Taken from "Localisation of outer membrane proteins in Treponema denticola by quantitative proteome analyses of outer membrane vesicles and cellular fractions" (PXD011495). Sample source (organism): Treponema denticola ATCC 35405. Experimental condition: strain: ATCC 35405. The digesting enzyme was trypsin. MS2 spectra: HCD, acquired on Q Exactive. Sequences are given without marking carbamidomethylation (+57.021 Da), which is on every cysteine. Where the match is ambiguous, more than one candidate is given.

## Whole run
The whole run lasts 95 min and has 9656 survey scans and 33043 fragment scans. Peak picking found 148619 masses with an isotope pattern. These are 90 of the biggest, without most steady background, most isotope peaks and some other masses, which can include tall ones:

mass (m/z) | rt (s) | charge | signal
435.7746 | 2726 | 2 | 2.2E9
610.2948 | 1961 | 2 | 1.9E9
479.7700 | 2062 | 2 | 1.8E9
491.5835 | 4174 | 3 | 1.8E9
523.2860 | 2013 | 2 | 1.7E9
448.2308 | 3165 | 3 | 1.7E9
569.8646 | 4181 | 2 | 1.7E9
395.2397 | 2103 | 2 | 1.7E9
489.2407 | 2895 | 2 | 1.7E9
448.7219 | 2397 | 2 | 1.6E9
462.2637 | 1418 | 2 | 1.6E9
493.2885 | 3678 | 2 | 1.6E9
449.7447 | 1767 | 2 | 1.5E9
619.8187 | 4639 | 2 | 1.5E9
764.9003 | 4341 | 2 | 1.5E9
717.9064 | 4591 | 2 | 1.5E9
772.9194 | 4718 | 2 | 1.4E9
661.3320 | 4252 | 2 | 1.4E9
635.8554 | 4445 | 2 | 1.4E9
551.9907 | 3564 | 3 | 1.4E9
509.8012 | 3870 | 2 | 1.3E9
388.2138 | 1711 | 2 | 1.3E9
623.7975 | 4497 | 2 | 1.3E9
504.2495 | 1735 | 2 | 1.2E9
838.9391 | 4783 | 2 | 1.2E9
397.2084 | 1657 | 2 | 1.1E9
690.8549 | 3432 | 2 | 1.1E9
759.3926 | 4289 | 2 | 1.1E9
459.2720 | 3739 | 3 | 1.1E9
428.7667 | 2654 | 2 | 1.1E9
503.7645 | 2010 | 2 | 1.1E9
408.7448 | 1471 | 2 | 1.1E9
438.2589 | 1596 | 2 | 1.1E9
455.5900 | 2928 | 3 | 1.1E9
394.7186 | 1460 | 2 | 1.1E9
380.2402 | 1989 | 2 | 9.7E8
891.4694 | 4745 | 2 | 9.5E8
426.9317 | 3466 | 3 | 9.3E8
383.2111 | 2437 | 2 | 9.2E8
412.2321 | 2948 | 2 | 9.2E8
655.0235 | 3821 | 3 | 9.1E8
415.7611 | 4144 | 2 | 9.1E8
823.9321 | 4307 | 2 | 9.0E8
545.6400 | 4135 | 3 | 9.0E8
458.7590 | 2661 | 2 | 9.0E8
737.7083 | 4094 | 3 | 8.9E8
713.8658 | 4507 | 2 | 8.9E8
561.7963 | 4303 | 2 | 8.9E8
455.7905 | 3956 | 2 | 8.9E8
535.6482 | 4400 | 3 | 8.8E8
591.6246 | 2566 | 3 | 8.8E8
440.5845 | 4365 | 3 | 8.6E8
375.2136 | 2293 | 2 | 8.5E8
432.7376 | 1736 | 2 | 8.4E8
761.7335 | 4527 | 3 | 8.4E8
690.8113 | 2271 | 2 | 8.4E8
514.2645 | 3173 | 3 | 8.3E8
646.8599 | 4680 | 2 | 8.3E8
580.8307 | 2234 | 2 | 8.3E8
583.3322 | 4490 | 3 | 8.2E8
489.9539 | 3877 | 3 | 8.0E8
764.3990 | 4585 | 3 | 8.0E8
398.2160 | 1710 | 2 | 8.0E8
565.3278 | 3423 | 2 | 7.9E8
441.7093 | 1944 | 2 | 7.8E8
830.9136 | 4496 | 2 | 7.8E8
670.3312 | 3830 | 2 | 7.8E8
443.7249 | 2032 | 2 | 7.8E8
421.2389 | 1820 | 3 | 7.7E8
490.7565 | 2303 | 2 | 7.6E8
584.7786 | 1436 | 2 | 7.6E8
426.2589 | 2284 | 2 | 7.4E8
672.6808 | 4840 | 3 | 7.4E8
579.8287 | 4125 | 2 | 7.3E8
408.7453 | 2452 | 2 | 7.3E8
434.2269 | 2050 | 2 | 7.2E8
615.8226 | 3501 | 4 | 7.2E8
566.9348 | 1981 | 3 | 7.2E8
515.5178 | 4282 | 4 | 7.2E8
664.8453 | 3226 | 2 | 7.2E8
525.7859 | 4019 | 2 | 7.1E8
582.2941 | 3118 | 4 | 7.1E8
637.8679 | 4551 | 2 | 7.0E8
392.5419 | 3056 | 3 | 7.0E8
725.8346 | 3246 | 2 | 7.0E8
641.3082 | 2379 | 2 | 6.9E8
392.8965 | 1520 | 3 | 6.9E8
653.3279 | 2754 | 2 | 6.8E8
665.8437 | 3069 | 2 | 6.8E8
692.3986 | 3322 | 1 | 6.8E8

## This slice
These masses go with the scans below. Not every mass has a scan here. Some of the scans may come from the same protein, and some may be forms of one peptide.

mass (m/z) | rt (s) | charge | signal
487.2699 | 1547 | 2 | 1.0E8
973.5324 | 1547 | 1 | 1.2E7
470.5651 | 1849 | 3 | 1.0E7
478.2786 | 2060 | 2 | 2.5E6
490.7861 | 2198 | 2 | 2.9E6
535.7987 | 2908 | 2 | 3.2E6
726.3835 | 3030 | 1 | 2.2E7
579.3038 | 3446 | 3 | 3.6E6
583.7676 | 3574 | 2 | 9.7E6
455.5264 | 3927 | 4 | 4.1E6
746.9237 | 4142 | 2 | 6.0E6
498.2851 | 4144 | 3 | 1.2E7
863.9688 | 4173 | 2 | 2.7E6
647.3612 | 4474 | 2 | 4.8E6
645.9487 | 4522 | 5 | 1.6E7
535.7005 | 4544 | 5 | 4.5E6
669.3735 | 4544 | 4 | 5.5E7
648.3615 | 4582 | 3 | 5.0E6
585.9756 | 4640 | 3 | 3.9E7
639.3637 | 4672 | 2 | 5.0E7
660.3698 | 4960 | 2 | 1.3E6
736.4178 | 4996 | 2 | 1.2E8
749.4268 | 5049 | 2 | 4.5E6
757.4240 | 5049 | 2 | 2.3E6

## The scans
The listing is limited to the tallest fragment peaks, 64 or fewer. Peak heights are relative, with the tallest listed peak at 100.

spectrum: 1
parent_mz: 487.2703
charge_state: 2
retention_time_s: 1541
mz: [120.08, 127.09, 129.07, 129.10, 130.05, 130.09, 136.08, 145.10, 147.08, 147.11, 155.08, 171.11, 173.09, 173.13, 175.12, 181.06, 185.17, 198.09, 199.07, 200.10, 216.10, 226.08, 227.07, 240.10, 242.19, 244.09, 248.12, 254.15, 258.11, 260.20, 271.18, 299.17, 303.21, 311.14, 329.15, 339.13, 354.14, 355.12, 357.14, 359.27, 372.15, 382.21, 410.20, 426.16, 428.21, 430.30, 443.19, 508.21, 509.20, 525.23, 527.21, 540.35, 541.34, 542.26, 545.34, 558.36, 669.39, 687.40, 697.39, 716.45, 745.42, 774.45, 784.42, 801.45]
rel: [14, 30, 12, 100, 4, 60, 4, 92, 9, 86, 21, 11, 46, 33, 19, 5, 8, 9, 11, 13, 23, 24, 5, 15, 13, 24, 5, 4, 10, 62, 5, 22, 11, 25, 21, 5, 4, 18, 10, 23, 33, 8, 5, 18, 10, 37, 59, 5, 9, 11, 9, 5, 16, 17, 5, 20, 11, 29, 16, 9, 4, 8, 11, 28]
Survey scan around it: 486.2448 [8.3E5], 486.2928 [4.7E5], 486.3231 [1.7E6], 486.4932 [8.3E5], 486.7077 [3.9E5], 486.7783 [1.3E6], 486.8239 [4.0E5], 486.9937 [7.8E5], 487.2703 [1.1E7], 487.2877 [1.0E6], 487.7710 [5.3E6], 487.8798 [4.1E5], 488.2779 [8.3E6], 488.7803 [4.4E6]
Peak assignments: y(1) (147.11), y(2) (260.20), y(3) (359.27), y(4) (430.30), y(5) (558.36), y(6) (687.40), y(7) (801.45), b(2) (173.09), y(1)-18 (129.10), y(1)-17 (130.09), y(2)-18 (242.19), y(5)-17 (541.34), y(6)-18 (669.39), y(7)-17 (784.42), b(2)-18 (155.08), b(5)-17 (527.21), a(2) (145.10), internal AV (171.11), internal TN-18 (198.09), internal QA (200.10), internal TN (216.10), internal NE-18 (226.08), internal EQ-18 (240.10), internal NE (244.09), internal EQ (258.11), internal QAV (299.17), internal EQA-18 (311.14), internal EQA (329.15), internal NEQ-18 (354.14), internal NEQ (372.15), internal EQAV (428.21), internal NEQA (443.19)
Best match: ATNEQAVIK (confidence 0.99)

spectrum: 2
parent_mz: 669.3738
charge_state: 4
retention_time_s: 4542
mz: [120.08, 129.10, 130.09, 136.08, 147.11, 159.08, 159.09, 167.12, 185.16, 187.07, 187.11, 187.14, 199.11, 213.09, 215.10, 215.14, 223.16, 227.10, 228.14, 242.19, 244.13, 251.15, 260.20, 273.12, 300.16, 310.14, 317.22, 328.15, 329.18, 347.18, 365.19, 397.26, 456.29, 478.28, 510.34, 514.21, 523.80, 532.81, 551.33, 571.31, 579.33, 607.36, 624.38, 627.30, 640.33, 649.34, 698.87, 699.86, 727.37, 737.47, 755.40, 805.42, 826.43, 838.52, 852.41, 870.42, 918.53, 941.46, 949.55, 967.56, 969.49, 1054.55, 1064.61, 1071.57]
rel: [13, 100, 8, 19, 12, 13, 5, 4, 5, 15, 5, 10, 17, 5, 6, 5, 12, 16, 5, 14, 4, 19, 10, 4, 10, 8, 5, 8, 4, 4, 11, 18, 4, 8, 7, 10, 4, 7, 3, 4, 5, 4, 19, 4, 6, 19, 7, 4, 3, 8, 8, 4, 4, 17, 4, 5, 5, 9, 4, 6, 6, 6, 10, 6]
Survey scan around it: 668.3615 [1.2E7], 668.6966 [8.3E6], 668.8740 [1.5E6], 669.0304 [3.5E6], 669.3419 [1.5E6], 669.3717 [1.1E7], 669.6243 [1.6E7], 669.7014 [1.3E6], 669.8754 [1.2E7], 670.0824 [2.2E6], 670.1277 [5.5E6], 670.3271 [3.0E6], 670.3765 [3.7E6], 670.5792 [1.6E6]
Peak assignments: y(1) (147.11), y(2) (260.20), y(3) (397.26), y(4) (510.34), y(5) (624.38), y(6) (737.47), y(7) (838.52), y(8) (967.56), y(9) (1064.61), y(9)^2 (532.81), b(2) (187.07), b(3) (300.16), b(6) (640.33), b(7) (727.37), b(8) (826.43), b(9) (941.46), b(10) (1054.55), b(12)^2 (649.34), b(13)^2 (698.87), y(1)-18 (129.10), y(1)-17 (130.09), y(2)-18 (242.19), y(5)-17 (607.36), y(8)-18 (949.55), y(9)-18^2 (523.80), a(2) (159.08), internal TPE-18 (310.14), internal TPE (328.15), internal TIN (329.18), internal NLH (365.19), internal VDLK (456.29), internal INLH (478.28), internal PDSVD (514.21), internal PDSVDL (627.30)
Best match: DALKPDSVDLKDVITPETINLHLK (confidence 0.99)

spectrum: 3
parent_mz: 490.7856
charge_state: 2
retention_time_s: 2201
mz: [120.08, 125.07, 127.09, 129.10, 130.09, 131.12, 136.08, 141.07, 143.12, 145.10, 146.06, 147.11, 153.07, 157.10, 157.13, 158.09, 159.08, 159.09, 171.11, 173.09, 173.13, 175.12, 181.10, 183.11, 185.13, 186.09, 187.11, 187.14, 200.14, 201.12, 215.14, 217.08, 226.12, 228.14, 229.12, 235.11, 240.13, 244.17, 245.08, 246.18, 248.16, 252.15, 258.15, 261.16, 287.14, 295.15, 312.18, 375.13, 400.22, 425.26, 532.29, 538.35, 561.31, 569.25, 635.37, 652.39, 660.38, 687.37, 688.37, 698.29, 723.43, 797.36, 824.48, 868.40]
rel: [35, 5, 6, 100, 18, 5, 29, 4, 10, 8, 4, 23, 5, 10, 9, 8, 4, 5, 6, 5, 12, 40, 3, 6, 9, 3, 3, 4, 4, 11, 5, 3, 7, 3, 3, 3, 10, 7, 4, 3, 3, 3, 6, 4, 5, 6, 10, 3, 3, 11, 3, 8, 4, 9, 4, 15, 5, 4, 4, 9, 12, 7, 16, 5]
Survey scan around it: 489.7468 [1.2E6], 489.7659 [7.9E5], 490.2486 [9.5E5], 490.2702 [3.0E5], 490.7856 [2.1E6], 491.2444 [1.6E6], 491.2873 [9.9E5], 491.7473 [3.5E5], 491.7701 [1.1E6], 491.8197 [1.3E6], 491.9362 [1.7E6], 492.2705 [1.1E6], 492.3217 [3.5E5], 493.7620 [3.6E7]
Peak assignments: y(1) (175.12), y(2) (312.18), y(3) (425.26), y(4) (538.35), y(5) (652.39), y(6) (723.43), y(7) (824.48), b(2) (157.10), b(3) (258.15), y(1)-17 (158.09), y(2)-17 (295.15), y(5)-17 (635.37), b(3)-18 (240.13), a(2) (129.10), internal TA-28 (145.10), internal TA (173.09), internal VT-28 (173.13), internal VT-18 (183.11), internal AN (186.09), internal NL-28 (200.14), internal VT (201.12), internal NL (228.14), internal TAN (287.14), internal TANL (400.22)
Best match: GVTANLIHR (confidence 0.99)

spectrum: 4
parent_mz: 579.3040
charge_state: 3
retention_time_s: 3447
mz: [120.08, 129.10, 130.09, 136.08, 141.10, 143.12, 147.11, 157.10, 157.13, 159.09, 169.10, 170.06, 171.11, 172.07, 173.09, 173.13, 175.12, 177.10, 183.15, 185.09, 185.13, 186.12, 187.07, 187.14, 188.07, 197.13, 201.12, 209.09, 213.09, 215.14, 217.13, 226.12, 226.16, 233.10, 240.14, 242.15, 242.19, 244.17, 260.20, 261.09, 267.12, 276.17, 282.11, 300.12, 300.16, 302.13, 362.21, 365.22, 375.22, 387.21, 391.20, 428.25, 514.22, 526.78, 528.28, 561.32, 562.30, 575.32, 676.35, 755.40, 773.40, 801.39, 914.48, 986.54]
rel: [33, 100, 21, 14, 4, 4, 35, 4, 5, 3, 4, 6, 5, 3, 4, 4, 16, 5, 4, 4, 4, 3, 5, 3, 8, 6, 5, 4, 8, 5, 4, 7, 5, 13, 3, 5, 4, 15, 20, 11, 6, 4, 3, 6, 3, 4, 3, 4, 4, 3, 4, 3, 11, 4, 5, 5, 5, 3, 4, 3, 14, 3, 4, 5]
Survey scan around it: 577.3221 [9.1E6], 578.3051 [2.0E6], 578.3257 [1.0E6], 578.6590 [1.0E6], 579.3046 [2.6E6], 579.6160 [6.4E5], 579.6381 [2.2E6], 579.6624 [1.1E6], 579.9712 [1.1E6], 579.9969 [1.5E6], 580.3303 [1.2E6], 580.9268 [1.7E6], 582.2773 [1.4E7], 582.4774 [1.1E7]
Peak assignments: y(1) (147.11), y(2) (260.20), y(3) (375.22), y(5) (561.32), y(6) (676.35), y(7) (773.40), y(7)^2 (387.21), b(2) (261.09), y(1)-18 (129.10), y(1)-17 (130.09), y(2)-18 (242.19), y(7)-18 (755.40), a(2) (233.10), internal PDS-18 (282.11), internal PDS (300.12), internal DAL (300.16), internal DSV (302.13), internal FKD (391.20), internal KDAL (428.25), internal PDSVD (514.22), F immonium (120.08)
Best match: MEFKDALKPDSVDLK (confidence 0.95)

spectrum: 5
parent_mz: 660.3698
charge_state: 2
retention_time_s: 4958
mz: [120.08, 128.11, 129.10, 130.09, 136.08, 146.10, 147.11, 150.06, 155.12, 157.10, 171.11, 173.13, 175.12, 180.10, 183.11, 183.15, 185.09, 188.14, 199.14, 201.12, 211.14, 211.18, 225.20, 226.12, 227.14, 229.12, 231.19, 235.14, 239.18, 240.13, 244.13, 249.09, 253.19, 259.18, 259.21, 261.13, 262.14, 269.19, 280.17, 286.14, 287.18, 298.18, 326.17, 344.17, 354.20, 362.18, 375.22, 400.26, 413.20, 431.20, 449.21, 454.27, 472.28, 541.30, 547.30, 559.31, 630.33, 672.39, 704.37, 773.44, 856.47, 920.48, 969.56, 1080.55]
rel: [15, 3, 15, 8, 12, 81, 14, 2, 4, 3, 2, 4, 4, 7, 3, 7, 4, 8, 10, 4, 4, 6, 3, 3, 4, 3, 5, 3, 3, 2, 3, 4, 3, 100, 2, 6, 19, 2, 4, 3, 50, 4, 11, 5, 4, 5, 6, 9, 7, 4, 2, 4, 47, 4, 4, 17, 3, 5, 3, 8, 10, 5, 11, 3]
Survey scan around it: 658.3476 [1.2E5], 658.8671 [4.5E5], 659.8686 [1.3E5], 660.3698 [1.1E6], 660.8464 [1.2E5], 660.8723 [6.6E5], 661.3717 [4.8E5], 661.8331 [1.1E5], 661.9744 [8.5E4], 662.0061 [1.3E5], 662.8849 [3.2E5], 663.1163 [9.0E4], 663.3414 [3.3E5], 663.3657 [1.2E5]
Peak assignments: y(1) (147.11), y(2) (262.14), y(3) (375.22), y(4) (472.28), y(5) (559.31), y(6) (672.39), y(7) (773.44), y(8) (920.48), b(2) (287.18), b(3) (400.26), b(4) (547.30), y(1)-18 (129.10), y(1)-17 (130.09), y(2)-18 (244.13), y(4)-18 (454.27), y(5)-18 (541.30), y(8)-64 (856.47), y(9)-64 (969.56), b(5)-18 (630.33), a(2) (259.18), internal SP-28 (157.10), internal LS-28 (173.13), internal LS-18 (183.11), internal PL-28 (183.15), internal SP (185.09), internal LS (201.12), internal PL (211.14), internal LD (229.12), internal M(+15.99)T (249.09), internal IM(+15.99) (261.13), internal LSP-18 (280.17), internal LSP (298.18), internal PLD (326.17), internal IM(+15.99)T (362.18), internal SPLD (413.20), internal M(+15.99)TLS (449.21), F immonium (120.08)
Best match: (+26.02)-IFIM(+15.99)TLSPLDK (confidence 0.90)

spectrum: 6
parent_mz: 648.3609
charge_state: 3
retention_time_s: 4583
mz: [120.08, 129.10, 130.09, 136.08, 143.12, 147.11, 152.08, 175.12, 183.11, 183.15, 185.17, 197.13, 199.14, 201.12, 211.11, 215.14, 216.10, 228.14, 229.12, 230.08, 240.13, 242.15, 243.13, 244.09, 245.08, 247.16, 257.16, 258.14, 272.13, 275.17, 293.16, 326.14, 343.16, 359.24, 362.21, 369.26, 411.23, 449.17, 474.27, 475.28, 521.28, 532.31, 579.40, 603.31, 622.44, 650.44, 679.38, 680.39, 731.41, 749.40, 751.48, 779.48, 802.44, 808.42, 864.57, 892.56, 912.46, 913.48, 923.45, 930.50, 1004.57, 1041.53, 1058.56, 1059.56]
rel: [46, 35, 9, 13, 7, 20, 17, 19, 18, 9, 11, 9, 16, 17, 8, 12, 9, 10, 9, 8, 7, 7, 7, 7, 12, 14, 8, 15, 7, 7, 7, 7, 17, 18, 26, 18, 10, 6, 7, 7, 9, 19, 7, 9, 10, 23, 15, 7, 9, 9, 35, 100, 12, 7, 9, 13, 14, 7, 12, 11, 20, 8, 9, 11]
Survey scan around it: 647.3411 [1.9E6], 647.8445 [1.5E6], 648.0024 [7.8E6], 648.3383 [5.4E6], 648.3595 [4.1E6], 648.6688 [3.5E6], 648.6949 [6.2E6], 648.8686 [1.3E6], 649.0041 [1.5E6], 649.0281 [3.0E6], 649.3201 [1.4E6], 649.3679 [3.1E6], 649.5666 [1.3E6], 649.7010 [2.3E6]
Peak assignments: y(1) (147.11), y(2) (275.17), y(3) (362.21), y(5) (532.31), y(6) (679.38), y(7) (808.42), y(8) (923.45), b(3) (369.26), b(5) (579.40), b(6) (650.44), b(7) (779.48), b(8) (892.56), y(1)-18 (129.10), y(1)-17 (130.09), y(2)-18 (257.16), y(2)-17 (258.14), a(2) (185.17), a(6) (622.44), a(7) (751.48), a(8) (864.57), internal LS-18 (183.11), internal LS (201.12), internal EI-28 (215.14), internal SQ (216.10), internal IQ (242.15), internal EI (243.13), internal QD (244.09), internal DE (245.08), internal PLAE (411.23), internal DEFG (449.17), F immonium (120.08)
Best match: VIRPLAEIQDEFGLSQK (confidence 0.99)

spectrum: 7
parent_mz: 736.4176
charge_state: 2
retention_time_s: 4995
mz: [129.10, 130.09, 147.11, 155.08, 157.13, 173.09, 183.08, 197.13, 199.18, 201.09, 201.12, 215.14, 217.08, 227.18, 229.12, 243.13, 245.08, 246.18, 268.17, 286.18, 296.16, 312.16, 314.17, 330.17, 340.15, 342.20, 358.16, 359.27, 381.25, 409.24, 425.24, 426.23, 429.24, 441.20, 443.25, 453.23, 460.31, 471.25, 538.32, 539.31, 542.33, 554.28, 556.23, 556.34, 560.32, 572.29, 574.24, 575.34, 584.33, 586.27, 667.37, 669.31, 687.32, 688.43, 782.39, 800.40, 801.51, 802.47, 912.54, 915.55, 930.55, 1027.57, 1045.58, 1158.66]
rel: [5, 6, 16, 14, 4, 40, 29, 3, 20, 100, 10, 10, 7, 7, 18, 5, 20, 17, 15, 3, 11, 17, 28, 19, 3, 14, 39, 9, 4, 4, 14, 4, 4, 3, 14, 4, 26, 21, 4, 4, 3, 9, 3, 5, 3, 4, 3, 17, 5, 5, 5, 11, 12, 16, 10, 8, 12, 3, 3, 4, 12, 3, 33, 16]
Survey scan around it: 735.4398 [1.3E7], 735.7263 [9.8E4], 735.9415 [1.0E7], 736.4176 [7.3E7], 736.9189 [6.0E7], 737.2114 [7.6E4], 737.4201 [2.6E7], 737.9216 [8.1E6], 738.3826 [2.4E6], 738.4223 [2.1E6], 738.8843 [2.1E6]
Peak assignments: y(1) (147.11), y(2) (246.18), y(3) (359.27), y(4) (460.31), y(5) (575.34), y(6) (688.43), y(7) (801.51), y(8) (930.55), y(9) (1045.58), y(10) (1158.66), b(2) (201.09), b(3) (314.17), y(1)-18 (129.10), y(1)-17 (130.09), y(8)-18 (912.54), y(9)-18 (1027.57), b(2)-18 (183.08), b(3)-18 (296.16), b(4)-18 (409.24), a(2) (173.09), a(3) (286.18), internal TL-18 (197.13), internal II-28 (199.18), internal ID-28 (201.12), internal TL (215.14), internal DT (217.08), internal II (227.18), internal ID (229.12), internal EL (243.13), internal DE (245.08), internal LDT-18 (312.16), internal LDT (330.17), internal IDE-18 (340.15), internal IID (342.20), internal IDE (358.16), internal LLDT (443.25), internal IIDE (471.25)
Best match: EAIIDELLDTLVK (confidence 0.99)

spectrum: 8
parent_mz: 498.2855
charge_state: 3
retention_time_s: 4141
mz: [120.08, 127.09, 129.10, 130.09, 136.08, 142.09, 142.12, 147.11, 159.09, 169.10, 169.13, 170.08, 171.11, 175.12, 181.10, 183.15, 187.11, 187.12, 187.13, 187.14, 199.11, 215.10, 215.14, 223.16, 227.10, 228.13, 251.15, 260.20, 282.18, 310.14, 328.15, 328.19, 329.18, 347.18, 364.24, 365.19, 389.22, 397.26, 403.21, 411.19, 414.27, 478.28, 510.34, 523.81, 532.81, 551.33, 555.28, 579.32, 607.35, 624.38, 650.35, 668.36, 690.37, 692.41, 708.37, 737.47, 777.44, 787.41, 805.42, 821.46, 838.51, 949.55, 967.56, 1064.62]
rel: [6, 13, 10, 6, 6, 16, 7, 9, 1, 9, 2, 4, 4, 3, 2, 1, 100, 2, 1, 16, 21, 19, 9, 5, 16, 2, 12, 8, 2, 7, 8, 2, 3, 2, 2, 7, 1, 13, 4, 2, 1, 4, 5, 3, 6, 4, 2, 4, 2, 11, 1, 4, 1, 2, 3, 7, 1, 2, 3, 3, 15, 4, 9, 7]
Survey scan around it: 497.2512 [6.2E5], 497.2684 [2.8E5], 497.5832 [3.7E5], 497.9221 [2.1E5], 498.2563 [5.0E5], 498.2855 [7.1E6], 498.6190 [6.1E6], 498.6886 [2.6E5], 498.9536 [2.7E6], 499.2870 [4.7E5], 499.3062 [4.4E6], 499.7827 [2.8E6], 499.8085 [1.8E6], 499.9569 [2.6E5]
Relative to scan 2, this peptide measures about 1181.63 Da lighter. Shared peaks include that scan's y(3), y(4), y(5), y(6), y(7), y(8), y(9) and y(9)^2.
Peak assignments: y(1) (147.11), y(2) (260.20), y(3) (397.26), y(4) (510.34), y(5) (624.38), y(6) (737.47), y(7) (838.51), y(8) (967.56), y(9) (1064.62), y(9)^2 (532.81), b(2) (215.10), b(3) (328.19), y(1)-18 (129.10), y(1)-17 (130.09), y(5)-17 (607.35), y(8)-18 (949.55), y(9)-18^2 (523.81), a(2) (187.11), internal TP-28 (171.11), internal TP-18 (181.10), internal IT-28 (187.14), internal TP (199.11), internal IT (215.14), internal LH-28 (223.16), internal PE (227.10), internal IN (228.13), internal LH (251.15), internal TPE-18 (310.14), internal TPE (328.15), internal TIN (329.18), internal LHL (364.24), internal INLH (478.28), internal PETIN (555.28), internal PETINL (668.36)
Best match: DVITPETINLHLK (confidence 0.99)

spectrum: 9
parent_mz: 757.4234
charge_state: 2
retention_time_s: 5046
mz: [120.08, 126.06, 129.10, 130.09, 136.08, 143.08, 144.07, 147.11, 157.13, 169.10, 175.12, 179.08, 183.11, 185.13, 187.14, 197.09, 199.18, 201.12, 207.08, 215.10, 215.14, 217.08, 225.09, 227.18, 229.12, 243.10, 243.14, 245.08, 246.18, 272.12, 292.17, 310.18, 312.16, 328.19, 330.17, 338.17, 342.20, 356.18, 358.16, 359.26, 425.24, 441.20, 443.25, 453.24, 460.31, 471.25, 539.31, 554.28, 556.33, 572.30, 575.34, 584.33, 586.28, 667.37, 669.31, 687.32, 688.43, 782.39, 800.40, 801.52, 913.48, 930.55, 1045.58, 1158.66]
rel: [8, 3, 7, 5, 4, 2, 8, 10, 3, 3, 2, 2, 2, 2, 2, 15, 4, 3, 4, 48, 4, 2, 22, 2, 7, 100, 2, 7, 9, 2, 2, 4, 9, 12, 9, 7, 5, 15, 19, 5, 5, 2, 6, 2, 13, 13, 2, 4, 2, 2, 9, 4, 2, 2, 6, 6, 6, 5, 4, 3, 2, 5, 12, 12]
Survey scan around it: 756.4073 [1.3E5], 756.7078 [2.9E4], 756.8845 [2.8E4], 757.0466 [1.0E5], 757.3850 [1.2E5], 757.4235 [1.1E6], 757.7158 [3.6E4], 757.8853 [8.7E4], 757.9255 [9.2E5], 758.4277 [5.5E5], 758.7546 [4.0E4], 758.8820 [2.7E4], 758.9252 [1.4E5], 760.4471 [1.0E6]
Relative to scan 7, this peptide measures about 42.01 Da heavier. Recurring here: scan 7's y(2), y(3), y(4), y(5), y(6), y(8), y(9) and y(10). Shifted by that mass: that scan's b(2) to 243.10, b(3) to 356.18.
Peak assignments: y(1) (147.11), y(2) (246.18), y(3) (359.26), y(4) (460.31), y(5) (575.34), y(6) (688.43), y(8) (930.55), y(9) (1045.58), y(10) (1158.66), b(2) (243.10), b(3) (356.18), y(1)-18 (129.10), y(1)-17 (130.09), b(2)-18 (225.09), b(3)-18 (338.17), a(1) (144.07), a(2) (215.10), a(3) (328.19), internal AI-28 (157.13), internal AI (185.13), internal TL-28 (187.14), internal II-28 (199.18), internal ID-28 (201.12), internal TL (215.14), internal DT (217.08), internal II (227.18), internal ID (229.12), internal DE (245.08), internal LDT-18 (312.16), internal LDT (330.17), internal IID (342.20), internal IDE (358.16), internal LLDT (443.25), internal IIDE (471.25)
Best match: (+42.01)-EAIIDELLDTLVK (confidence 0.85)

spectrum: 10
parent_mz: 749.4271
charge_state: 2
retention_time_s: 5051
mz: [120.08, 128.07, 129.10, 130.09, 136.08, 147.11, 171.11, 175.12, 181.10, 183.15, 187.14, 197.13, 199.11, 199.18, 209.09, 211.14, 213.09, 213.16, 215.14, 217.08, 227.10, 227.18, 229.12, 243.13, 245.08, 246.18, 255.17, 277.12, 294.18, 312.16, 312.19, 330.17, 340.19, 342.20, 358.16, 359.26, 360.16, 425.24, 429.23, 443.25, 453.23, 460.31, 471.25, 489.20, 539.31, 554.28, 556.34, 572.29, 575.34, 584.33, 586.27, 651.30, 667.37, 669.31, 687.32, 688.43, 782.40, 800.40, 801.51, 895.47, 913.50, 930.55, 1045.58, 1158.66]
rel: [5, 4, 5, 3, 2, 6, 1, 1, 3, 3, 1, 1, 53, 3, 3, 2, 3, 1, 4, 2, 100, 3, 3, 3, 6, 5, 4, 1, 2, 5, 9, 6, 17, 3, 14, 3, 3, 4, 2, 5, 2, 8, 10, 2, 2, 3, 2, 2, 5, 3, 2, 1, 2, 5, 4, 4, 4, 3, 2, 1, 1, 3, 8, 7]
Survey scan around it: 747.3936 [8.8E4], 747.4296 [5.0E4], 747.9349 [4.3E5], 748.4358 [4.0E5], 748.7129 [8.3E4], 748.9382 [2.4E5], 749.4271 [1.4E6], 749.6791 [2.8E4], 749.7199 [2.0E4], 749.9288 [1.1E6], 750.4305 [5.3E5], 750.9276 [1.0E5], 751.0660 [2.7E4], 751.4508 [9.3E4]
Relative to scan 7, the neutral mass is about 26.02 Da heavier. Recurring here: that scan's y(3), y(4), y(5), y(6), y(7), y(8), y(9) and y(10). Shifted by that mass: scan 7's b(2) to 227.10, b(3) to 340.19.
Peak assignments: y(1) (147.11), y(2) (246.18), y(3) (359.26), y(4) (460.31), y(5) (575.34), y(6) (688.43), y(7) (801.51), y(8) (930.55), y(9) (1045.58), y(10) (1158.66), b(2) (227.10), b(3) (340.19), y(1)-18 (129.10), y(1)-17 (130.09), b(2)-18 (209.09), a(1) (128.07), a(2) (199.11), a(3) (312.19), internal TL-28 (187.14), internal TL-18 (197.13), internal II-28 (199.18), internal LV (213.16), internal TL (215.14), internal DT (217.08), internal II (227.18), internal ID (229.12), internal EL (243.13), internal DE (245.08), internal LDT-18 (312.16), internal LDT (330.17), internal IID (342.20), internal IDE (358.16), internal DTLV (429.23), internal LLDT (443.25), internal IIDE (471.25)
Best match: (+26.02)-EAIIDELLDTLVK (confidence 0.90)

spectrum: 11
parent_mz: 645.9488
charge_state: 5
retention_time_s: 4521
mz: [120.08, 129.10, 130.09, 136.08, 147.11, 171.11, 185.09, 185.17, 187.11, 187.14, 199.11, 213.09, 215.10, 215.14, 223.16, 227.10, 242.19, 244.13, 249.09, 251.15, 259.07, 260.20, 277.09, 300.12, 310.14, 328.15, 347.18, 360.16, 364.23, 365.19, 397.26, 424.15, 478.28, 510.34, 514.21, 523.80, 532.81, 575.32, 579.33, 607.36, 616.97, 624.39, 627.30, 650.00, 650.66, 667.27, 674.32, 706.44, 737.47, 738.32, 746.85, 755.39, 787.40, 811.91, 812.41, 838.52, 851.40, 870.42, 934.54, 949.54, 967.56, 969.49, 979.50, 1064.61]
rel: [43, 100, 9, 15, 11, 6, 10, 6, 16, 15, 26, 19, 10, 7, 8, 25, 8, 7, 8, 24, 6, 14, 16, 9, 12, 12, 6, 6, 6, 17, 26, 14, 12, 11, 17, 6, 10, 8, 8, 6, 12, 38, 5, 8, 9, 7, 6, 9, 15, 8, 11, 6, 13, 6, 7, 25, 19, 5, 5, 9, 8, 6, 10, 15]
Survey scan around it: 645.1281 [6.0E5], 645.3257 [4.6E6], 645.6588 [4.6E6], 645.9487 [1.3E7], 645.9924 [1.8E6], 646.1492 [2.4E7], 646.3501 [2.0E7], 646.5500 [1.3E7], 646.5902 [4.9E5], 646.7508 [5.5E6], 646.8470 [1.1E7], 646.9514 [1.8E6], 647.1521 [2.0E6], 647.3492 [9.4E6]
Compared with scan 2, this peptide measures about 551.24 Da heavier. Recurring here: that scan's y(3), y(4), y(5), y(6), y(7), y(8), y(9) and y(9)^2. Moved by the same mass: that scan's b(2) to 738.32 (b(6) here), b(3) to 851.40 (b(7) here).
Peak assignments: y(1) (147.11), y(2) (260.20), y(3) (397.26), y(4) (510.34), y(5) (624.39), y(6) (737.47), y(7) (838.52), y(8) (967.56), y(9) (1064.61), y(9)^2 (532.81), b(2) (277.09), b(3) (424.15), b(5) (667.27), b(6) (738.32), b(7) (851.40), b(8) (979.50), b(13)^2 (746.85), b(16)^3 (616.97), b(17)^3 (650.00), y(1)-18 (129.10), y(1)-17 (130.09), y(2)-18 (242.19), y(5)-17 (607.36), y(8)-18 (949.54), y(9)-18^2 (523.80), b(2)-64 (213.09), b(2)-18 (259.07), b(3)-64 (360.16), b(6)-64 (674.32), b(7)-64 (787.40), a(2) (249.09), internal TP-28 (171.11), internal SV (187.11), internal IT-28 (187.14), internal TP (199.11), internal VD (215.10), internal IT (215.14), internal LH-28 (223.16), internal PE (227.10), internal KD (244.13), internal LH (251.15), internal PDS (300.12), internal TPE-18 (310.14), internal TPE (328.15), internal LHL (364.23), internal NLH (365.19), internal INLH (478.28), internal PDSVD (514.21), internal PDSVDL (627.30), F immonium (120.08)
Best match: M(+15.99)EFKDALKPDSVDLKDVITPETINLHLK (confidence 0.99)

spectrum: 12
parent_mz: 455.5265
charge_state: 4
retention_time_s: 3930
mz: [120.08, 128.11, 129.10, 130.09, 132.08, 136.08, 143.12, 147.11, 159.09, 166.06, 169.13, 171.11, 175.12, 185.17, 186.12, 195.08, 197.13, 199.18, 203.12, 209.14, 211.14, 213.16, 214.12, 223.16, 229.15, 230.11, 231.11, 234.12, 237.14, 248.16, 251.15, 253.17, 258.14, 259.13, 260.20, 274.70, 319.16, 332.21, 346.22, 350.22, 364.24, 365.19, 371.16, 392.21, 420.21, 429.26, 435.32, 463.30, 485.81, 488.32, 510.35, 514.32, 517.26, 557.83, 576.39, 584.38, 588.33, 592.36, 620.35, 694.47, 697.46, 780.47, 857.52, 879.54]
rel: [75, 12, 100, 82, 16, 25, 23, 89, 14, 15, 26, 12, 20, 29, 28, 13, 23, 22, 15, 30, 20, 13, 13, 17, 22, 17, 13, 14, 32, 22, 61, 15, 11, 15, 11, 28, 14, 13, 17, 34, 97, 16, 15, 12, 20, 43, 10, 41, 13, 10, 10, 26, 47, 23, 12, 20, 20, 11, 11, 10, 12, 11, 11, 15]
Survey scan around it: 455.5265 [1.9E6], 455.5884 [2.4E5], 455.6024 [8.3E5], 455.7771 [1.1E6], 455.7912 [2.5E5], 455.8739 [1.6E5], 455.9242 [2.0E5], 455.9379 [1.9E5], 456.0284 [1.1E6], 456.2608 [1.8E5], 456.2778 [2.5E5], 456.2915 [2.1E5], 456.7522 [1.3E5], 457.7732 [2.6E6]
Peak assignments: y(1) (147.11), y(2) (248.16), y(4) (392.21), y(6) (588.33), y(8) (857.52), y(8)^2 (429.26), y(9)^2 (485.81), y(10)^2 (514.32), y(11)^2 (557.83), b(3) (364.24), b(4) (463.30), b(5) (576.39), y(1)-18 (129.10), y(1)-17 (130.09), y(3)-18^2 (159.09), b(3)-18 (346.22), a(2) (199.18), internal SGL (258.14), internal LHV (350.22)
Best match: LLHVLESGLIRPVGSTK (confidence 0.90); else LHLVLESGLIRPVGSTK (confidence 0.05)
These differ by one swap of neighbours.

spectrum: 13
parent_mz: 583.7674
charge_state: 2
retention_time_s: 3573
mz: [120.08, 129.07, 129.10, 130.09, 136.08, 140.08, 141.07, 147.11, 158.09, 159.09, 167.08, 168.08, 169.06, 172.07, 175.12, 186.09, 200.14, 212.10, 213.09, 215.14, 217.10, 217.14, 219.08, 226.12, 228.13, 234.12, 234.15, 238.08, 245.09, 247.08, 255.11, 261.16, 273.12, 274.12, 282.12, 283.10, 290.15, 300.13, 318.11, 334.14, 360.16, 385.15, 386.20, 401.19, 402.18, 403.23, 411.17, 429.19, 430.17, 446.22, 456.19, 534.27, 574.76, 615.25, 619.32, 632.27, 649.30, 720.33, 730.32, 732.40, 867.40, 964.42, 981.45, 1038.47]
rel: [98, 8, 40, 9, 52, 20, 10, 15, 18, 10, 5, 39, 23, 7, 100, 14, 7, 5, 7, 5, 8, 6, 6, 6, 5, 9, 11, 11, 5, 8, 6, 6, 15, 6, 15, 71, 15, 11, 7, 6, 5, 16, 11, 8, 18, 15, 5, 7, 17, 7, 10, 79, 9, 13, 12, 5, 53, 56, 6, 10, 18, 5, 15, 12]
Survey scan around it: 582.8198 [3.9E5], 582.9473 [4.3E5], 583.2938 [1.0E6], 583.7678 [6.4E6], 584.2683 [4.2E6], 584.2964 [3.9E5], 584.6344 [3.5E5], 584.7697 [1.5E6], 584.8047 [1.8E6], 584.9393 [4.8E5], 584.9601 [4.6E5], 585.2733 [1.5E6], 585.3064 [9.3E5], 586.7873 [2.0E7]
Peak assignments: y(1) (175.12), y(2) (290.15), y(3) (403.23), y(4) (534.27), y(5) (649.30), y(6) (720.33), y(7) (867.40), y(8) (981.45), y(9) (1038.47), b(2) (186.09), b(3) (300.13), y(2)-17 (273.12), y(3)-17 (386.20), y(5)-17 (632.27), y(8)-17 (964.42), b(2)-18 (168.08), b(2)-17 (169.06), b(3)-18 (282.12), b(3)-17 (283.10), b(4)-18 (429.19), b(4)-17 (430.17), b(6)-18 (615.25), a(2) (158.09), precursor-18^2 (574.76), internal GN (172.07), internal DM-28 (219.08), internal DM (247.08), internal ADM (318.11), internal FAD (334.14), internal DML (360.16), F immonium (120.08)
Best match: QGNFADMLDR (confidence 0.99)

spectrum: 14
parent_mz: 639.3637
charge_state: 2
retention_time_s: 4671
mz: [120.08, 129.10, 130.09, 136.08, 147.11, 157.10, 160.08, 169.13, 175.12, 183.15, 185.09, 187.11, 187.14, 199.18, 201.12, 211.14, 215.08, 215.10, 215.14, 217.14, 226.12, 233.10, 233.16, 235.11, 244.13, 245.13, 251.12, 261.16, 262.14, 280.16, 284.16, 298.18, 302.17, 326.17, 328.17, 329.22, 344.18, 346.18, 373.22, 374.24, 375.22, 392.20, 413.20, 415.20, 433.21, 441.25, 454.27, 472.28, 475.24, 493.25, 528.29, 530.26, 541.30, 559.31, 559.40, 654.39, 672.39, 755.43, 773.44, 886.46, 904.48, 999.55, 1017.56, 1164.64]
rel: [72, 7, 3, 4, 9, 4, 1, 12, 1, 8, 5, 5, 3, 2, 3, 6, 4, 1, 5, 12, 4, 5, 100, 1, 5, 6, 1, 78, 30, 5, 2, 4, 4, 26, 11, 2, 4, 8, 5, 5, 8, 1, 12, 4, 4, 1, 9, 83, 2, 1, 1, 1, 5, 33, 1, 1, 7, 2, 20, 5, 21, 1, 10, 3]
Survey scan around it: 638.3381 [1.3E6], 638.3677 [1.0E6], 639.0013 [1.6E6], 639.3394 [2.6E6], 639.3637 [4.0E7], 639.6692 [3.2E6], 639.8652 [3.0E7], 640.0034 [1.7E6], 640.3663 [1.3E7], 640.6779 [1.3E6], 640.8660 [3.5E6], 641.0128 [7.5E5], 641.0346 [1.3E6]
Against scan 5, this peptide measures about 42.01 Da lighter. Shared peaks include scan 5's y(1), y(2), y(3), y(4), y(5), y(6) and y(7).
Peak assignments: y(1) (147.11), y(2) (262.14), y(3) (375.22), y(4) (472.28), y(5) (559.31), y(6) (672.39), y(7) (773.44), y(8) (904.48), y(9) (1017.56), y(10) (1164.64), b(2) (261.16), b(3) (374.24), y(1)-18 (129.10), y(1)-17 (130.09), y(2)-18 (244.13), y(4)-18 (454.27), y(5)-18 (541.30), y(6)-18 (654.39), y(7)-18 (755.43), y(8)-18 (886.46), y(9)-18 (999.55), a(2) (233.16), internal SP-28 (157.10), internal PL-28 (183.15), internal SP (185.09), internal TL-28 (187.14), internal LS (201.12), internal PL (211.14), internal MT-18 (215.08), internal TL (215.14), internal IM-28 (217.14), internal MT (233.10), internal IM (245.13), internal LSP-18 (280.16), internal TLS-18 (284.16), internal LSP (298.18), internal TLS (302.17), internal PLD (326.17), internal IMT-18 (328.17), internal IMT (346.18), internal FIM (392.20), internal SPLD (413.20), internal MTLS (433.21), internal FIMT (493.25), F immonium (120.08)
Best match: IFIMTLSPLDK (confidence 0.99)

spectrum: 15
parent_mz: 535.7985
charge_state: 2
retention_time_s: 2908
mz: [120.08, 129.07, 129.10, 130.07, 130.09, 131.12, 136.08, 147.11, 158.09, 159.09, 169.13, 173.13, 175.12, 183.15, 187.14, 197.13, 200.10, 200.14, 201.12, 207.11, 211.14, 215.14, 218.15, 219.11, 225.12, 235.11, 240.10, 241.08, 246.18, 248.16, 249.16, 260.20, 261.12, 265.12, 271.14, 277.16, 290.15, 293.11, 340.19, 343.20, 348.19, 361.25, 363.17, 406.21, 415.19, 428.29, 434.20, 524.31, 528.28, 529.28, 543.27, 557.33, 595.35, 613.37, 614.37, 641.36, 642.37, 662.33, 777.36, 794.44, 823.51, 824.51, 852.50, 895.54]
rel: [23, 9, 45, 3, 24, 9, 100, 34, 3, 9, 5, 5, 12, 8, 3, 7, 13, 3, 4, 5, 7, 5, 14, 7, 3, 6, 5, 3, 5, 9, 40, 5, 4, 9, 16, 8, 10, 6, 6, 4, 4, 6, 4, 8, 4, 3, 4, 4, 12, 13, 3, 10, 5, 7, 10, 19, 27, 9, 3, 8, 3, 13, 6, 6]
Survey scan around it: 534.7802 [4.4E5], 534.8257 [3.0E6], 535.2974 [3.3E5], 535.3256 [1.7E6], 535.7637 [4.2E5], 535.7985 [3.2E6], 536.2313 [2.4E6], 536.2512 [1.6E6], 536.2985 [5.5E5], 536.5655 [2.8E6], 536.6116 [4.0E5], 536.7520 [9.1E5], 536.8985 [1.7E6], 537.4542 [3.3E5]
Peak assignments: y(1) (147.11), y(2) (248.16), y(3) (361.25), y(4) (524.31), y(5) (595.35), y(7) (794.44), b(2) (277.16), b(3) (348.19), y(1)-18 (129.10), y(1)-17 (130.09), b(5)-18 (529.28), a(2) (249.16), internal AQA (271.14), internal QAY (363.17), internal AQAY (434.20), Y immonium (136.08)
Best match: YIAQAYLTK (confidence 0.99)
Looks chimeric with: REELIPLAK (2+, m/z 534.82): y(2) (218.15), b(3) (415.19), y(4) (428.29), b(4) (528.28), b(5) (641.36)

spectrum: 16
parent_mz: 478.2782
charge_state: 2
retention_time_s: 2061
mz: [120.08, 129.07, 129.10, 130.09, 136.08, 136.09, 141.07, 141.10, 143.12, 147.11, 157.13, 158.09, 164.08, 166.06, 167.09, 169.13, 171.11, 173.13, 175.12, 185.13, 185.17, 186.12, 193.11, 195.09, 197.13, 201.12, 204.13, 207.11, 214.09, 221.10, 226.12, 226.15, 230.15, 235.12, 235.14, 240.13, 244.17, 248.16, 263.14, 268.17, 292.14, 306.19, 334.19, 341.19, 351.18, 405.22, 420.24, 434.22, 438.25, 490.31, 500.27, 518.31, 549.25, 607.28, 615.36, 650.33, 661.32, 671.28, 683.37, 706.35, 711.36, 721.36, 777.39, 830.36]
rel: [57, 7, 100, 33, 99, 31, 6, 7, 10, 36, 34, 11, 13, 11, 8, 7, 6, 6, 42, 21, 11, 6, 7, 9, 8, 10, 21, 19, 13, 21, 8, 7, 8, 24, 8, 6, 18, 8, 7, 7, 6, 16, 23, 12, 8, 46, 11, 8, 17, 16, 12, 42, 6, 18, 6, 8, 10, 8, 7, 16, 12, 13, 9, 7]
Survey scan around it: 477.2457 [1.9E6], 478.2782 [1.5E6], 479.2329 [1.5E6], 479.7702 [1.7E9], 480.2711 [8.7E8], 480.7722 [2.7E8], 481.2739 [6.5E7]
Peak assignments: y(1) (147.11), y(2) (204.13), y(3) (341.19), y(4) (438.25), b(1) (164.08), b(2) (221.10), b(3) (334.19), b(4) (405.22), b(5) (518.31), b(6) (615.36), y(1)-18 (129.10), y(1)-17 (130.09), y(2)-18 (186.12), y(4)-18 (420.24), a(1) (136.09), a(2) (193.11), a(3) (306.19), a(5) (490.31), internal PHG (292.14)
Best match: (+26.02)-HGIAIPHGK (confidence 0.90)

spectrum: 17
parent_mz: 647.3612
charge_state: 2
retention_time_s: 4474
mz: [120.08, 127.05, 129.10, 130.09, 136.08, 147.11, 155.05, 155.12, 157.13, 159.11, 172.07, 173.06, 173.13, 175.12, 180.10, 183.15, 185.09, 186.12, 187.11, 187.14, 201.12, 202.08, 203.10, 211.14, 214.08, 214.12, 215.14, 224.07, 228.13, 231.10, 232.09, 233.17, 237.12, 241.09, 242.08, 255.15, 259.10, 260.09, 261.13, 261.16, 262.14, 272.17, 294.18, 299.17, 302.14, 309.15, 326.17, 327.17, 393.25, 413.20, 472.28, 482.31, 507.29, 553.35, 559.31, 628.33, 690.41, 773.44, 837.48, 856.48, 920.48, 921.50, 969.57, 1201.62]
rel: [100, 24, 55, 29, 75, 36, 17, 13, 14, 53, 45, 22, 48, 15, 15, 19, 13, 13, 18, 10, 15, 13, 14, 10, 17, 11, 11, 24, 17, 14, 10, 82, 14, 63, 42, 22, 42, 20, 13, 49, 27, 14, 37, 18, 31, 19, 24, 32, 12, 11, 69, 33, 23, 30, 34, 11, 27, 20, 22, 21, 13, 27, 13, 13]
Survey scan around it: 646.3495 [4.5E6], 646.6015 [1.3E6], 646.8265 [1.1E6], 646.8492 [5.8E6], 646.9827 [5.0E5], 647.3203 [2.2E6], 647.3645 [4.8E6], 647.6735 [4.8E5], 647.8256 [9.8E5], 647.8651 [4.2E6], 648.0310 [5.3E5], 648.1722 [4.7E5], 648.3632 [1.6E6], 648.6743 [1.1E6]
Relative to scan 14, the neutral mass is about 16.00 Da heavier. Recurring here: scan 14's b(2), y(1), y(2), y(4), y(5) and y(7). Moved by the same mass: that scan's y(8) to 920.48.
Peak assignments: y(1) (147.11), y(2) (262.14), y(4) (472.28), y(5) (559.31), y(7) (773.44), y(8) (920.48), b(2) (261.16), y(1)-18 (129.10), y(1)-17 (130.09), y(8)-64 (856.48), y(9)-64 (969.57), a(2) (233.17), internal PLD (326.17), internal SPLD (413.20), F immonium (120.08)
Best match: IFIM(+15.99)TLSPLDK (confidence 0.99)
Looks chimeric with: DGSITTYSNYFHAPIPR (3+, m/z 646.99): b(2) (173.06), y(1) (175.12), b(3) (260.09), y(2) (272.17), y(4) (482.31), y(5) (553.35), y(6) (690.41), y(7) (837.48), y(10) (1201.62)

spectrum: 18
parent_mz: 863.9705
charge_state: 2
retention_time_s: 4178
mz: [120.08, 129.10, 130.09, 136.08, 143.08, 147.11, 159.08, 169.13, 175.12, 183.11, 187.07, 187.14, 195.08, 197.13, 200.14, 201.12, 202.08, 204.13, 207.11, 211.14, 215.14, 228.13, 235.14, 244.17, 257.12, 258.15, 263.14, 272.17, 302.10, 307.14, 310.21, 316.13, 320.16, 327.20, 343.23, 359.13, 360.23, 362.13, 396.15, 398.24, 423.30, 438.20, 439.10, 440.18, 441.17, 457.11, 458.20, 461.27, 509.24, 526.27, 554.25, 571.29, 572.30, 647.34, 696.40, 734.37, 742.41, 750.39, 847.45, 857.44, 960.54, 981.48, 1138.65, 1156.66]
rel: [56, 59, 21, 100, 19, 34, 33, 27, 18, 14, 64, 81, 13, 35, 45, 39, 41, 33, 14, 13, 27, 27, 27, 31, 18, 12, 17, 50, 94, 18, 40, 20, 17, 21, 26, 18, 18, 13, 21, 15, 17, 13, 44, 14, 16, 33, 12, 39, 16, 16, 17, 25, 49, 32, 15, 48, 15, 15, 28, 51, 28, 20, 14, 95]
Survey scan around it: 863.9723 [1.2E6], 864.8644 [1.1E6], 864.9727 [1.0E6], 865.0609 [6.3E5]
Peak assignments: y(1) (147.11), y(2) (204.13), y(4) (360.23), y(5) (461.27), y(7) (647.34), y(8) (734.37), y(9) (847.45), y(10) (960.54), y(12) (1156.66), b(2) (143.08), b(3) (257.12), b(5) (458.20), b(6) (571.29), y(1)-18 (129.10), y(1)-17 (130.09), y(6)-18 (572.30), y(12)-18 (1138.65), internal LSG (258.15), internal LPV (310.21), internal NSN (316.13), internal LPVL (423.30)
Best match: AANSNLPVLLSGETGVGK (confidence 0.99)

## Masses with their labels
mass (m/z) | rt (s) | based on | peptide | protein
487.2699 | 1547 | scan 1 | ATNEQAVIK | PTS system, IIA component (Q73RM6)
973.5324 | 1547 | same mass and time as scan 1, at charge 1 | ATNEQAVIK | PTS system, IIA component (Q73RM6)
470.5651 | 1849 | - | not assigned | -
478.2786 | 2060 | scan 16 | (+26.02)-HGIAIPHGK | PTS system, IIA component (Q73RM6)
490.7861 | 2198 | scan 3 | GVTANLIHR | Sigma-54-binding protein (Q73JI2)
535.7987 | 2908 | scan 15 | YIAQAYLTK | Sigma-54-binding protein (Q73JI2)
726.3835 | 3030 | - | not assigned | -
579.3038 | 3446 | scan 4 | MEFKDALKPDSVDLK | PTS system, IIA component (Q73RM6)
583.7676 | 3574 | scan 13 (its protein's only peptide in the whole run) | QGNFADMLDR | Membrane protein, putative (Q73IZ2) (rests on one peptide)
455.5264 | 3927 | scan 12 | LLHVLESGLIRPVGSTK | Sigma-54-binding protein (Q73JI2)
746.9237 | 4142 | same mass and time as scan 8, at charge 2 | DVITPETINLHLK | PTS system, IIA component (Q73RM6)
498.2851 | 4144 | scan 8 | DVITPETINLHLK | PTS system, IIA component (Q73RM6)
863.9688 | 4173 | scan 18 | AANSNLPVLLSGETGVGK | Sigma-54-binding protein (Q73JI2)
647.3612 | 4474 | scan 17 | IFIM(+15.99)TLSPLDK | PTS system, IIA component (Q73RM6)
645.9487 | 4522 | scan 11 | M(+15.99)EFKDALKPDSVDLKDVITPETINLHLK | PTS system, IIA component (Q73RM6)
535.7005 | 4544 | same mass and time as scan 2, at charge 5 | DALKPDSVDLKDVITPETINLHLK | PTS system, IIA component (Q73RM6)
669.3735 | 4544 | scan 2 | DALKPDSVDLKDVITPETINLHLK | PTS system, IIA component (Q73RM6)
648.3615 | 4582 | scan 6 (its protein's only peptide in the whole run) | VIRPLAEIQDEFGLSQK | DNA-binding response regulator (Q73K95) (rests on one peptide)
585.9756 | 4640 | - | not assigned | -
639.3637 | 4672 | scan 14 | IFIMTLSPLDK | PTS system, IIA component (Q73RM6)
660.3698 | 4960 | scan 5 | (+26.02)-IFIM(+15.99)TLSPLDK | PTS system, IIA component (Q73RM6)
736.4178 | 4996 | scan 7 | EAIIDELLDTLVK | PTS system, IIA component (Q73RM6)
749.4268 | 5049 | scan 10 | (+26.02)-EAIIDELLDTLVK | PTS system, IIA component (Q73RM6)
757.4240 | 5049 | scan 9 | (+42.01)-EAIIDELLDTLVK | PTS system, IIA component (Q73RM6)

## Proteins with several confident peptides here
- Scans 1, 2, 4, 5, 7, 8, 9, 10, 11, 14, 16 and 17: 8 peptides of PTS system, IIA component (TDE_0062, Q73RM6). These scans cover residues 1-28, 33-45, 72-80, 110-120 and 147-155 of its 163 residues.
- Scans 3, 12, 15 and 18: 4 peptides of Sigma-54-binding protein (TDE_2593, Q73JI2). These scans cover residues 159-185, 253-269 and 321-329 of its 378 residues.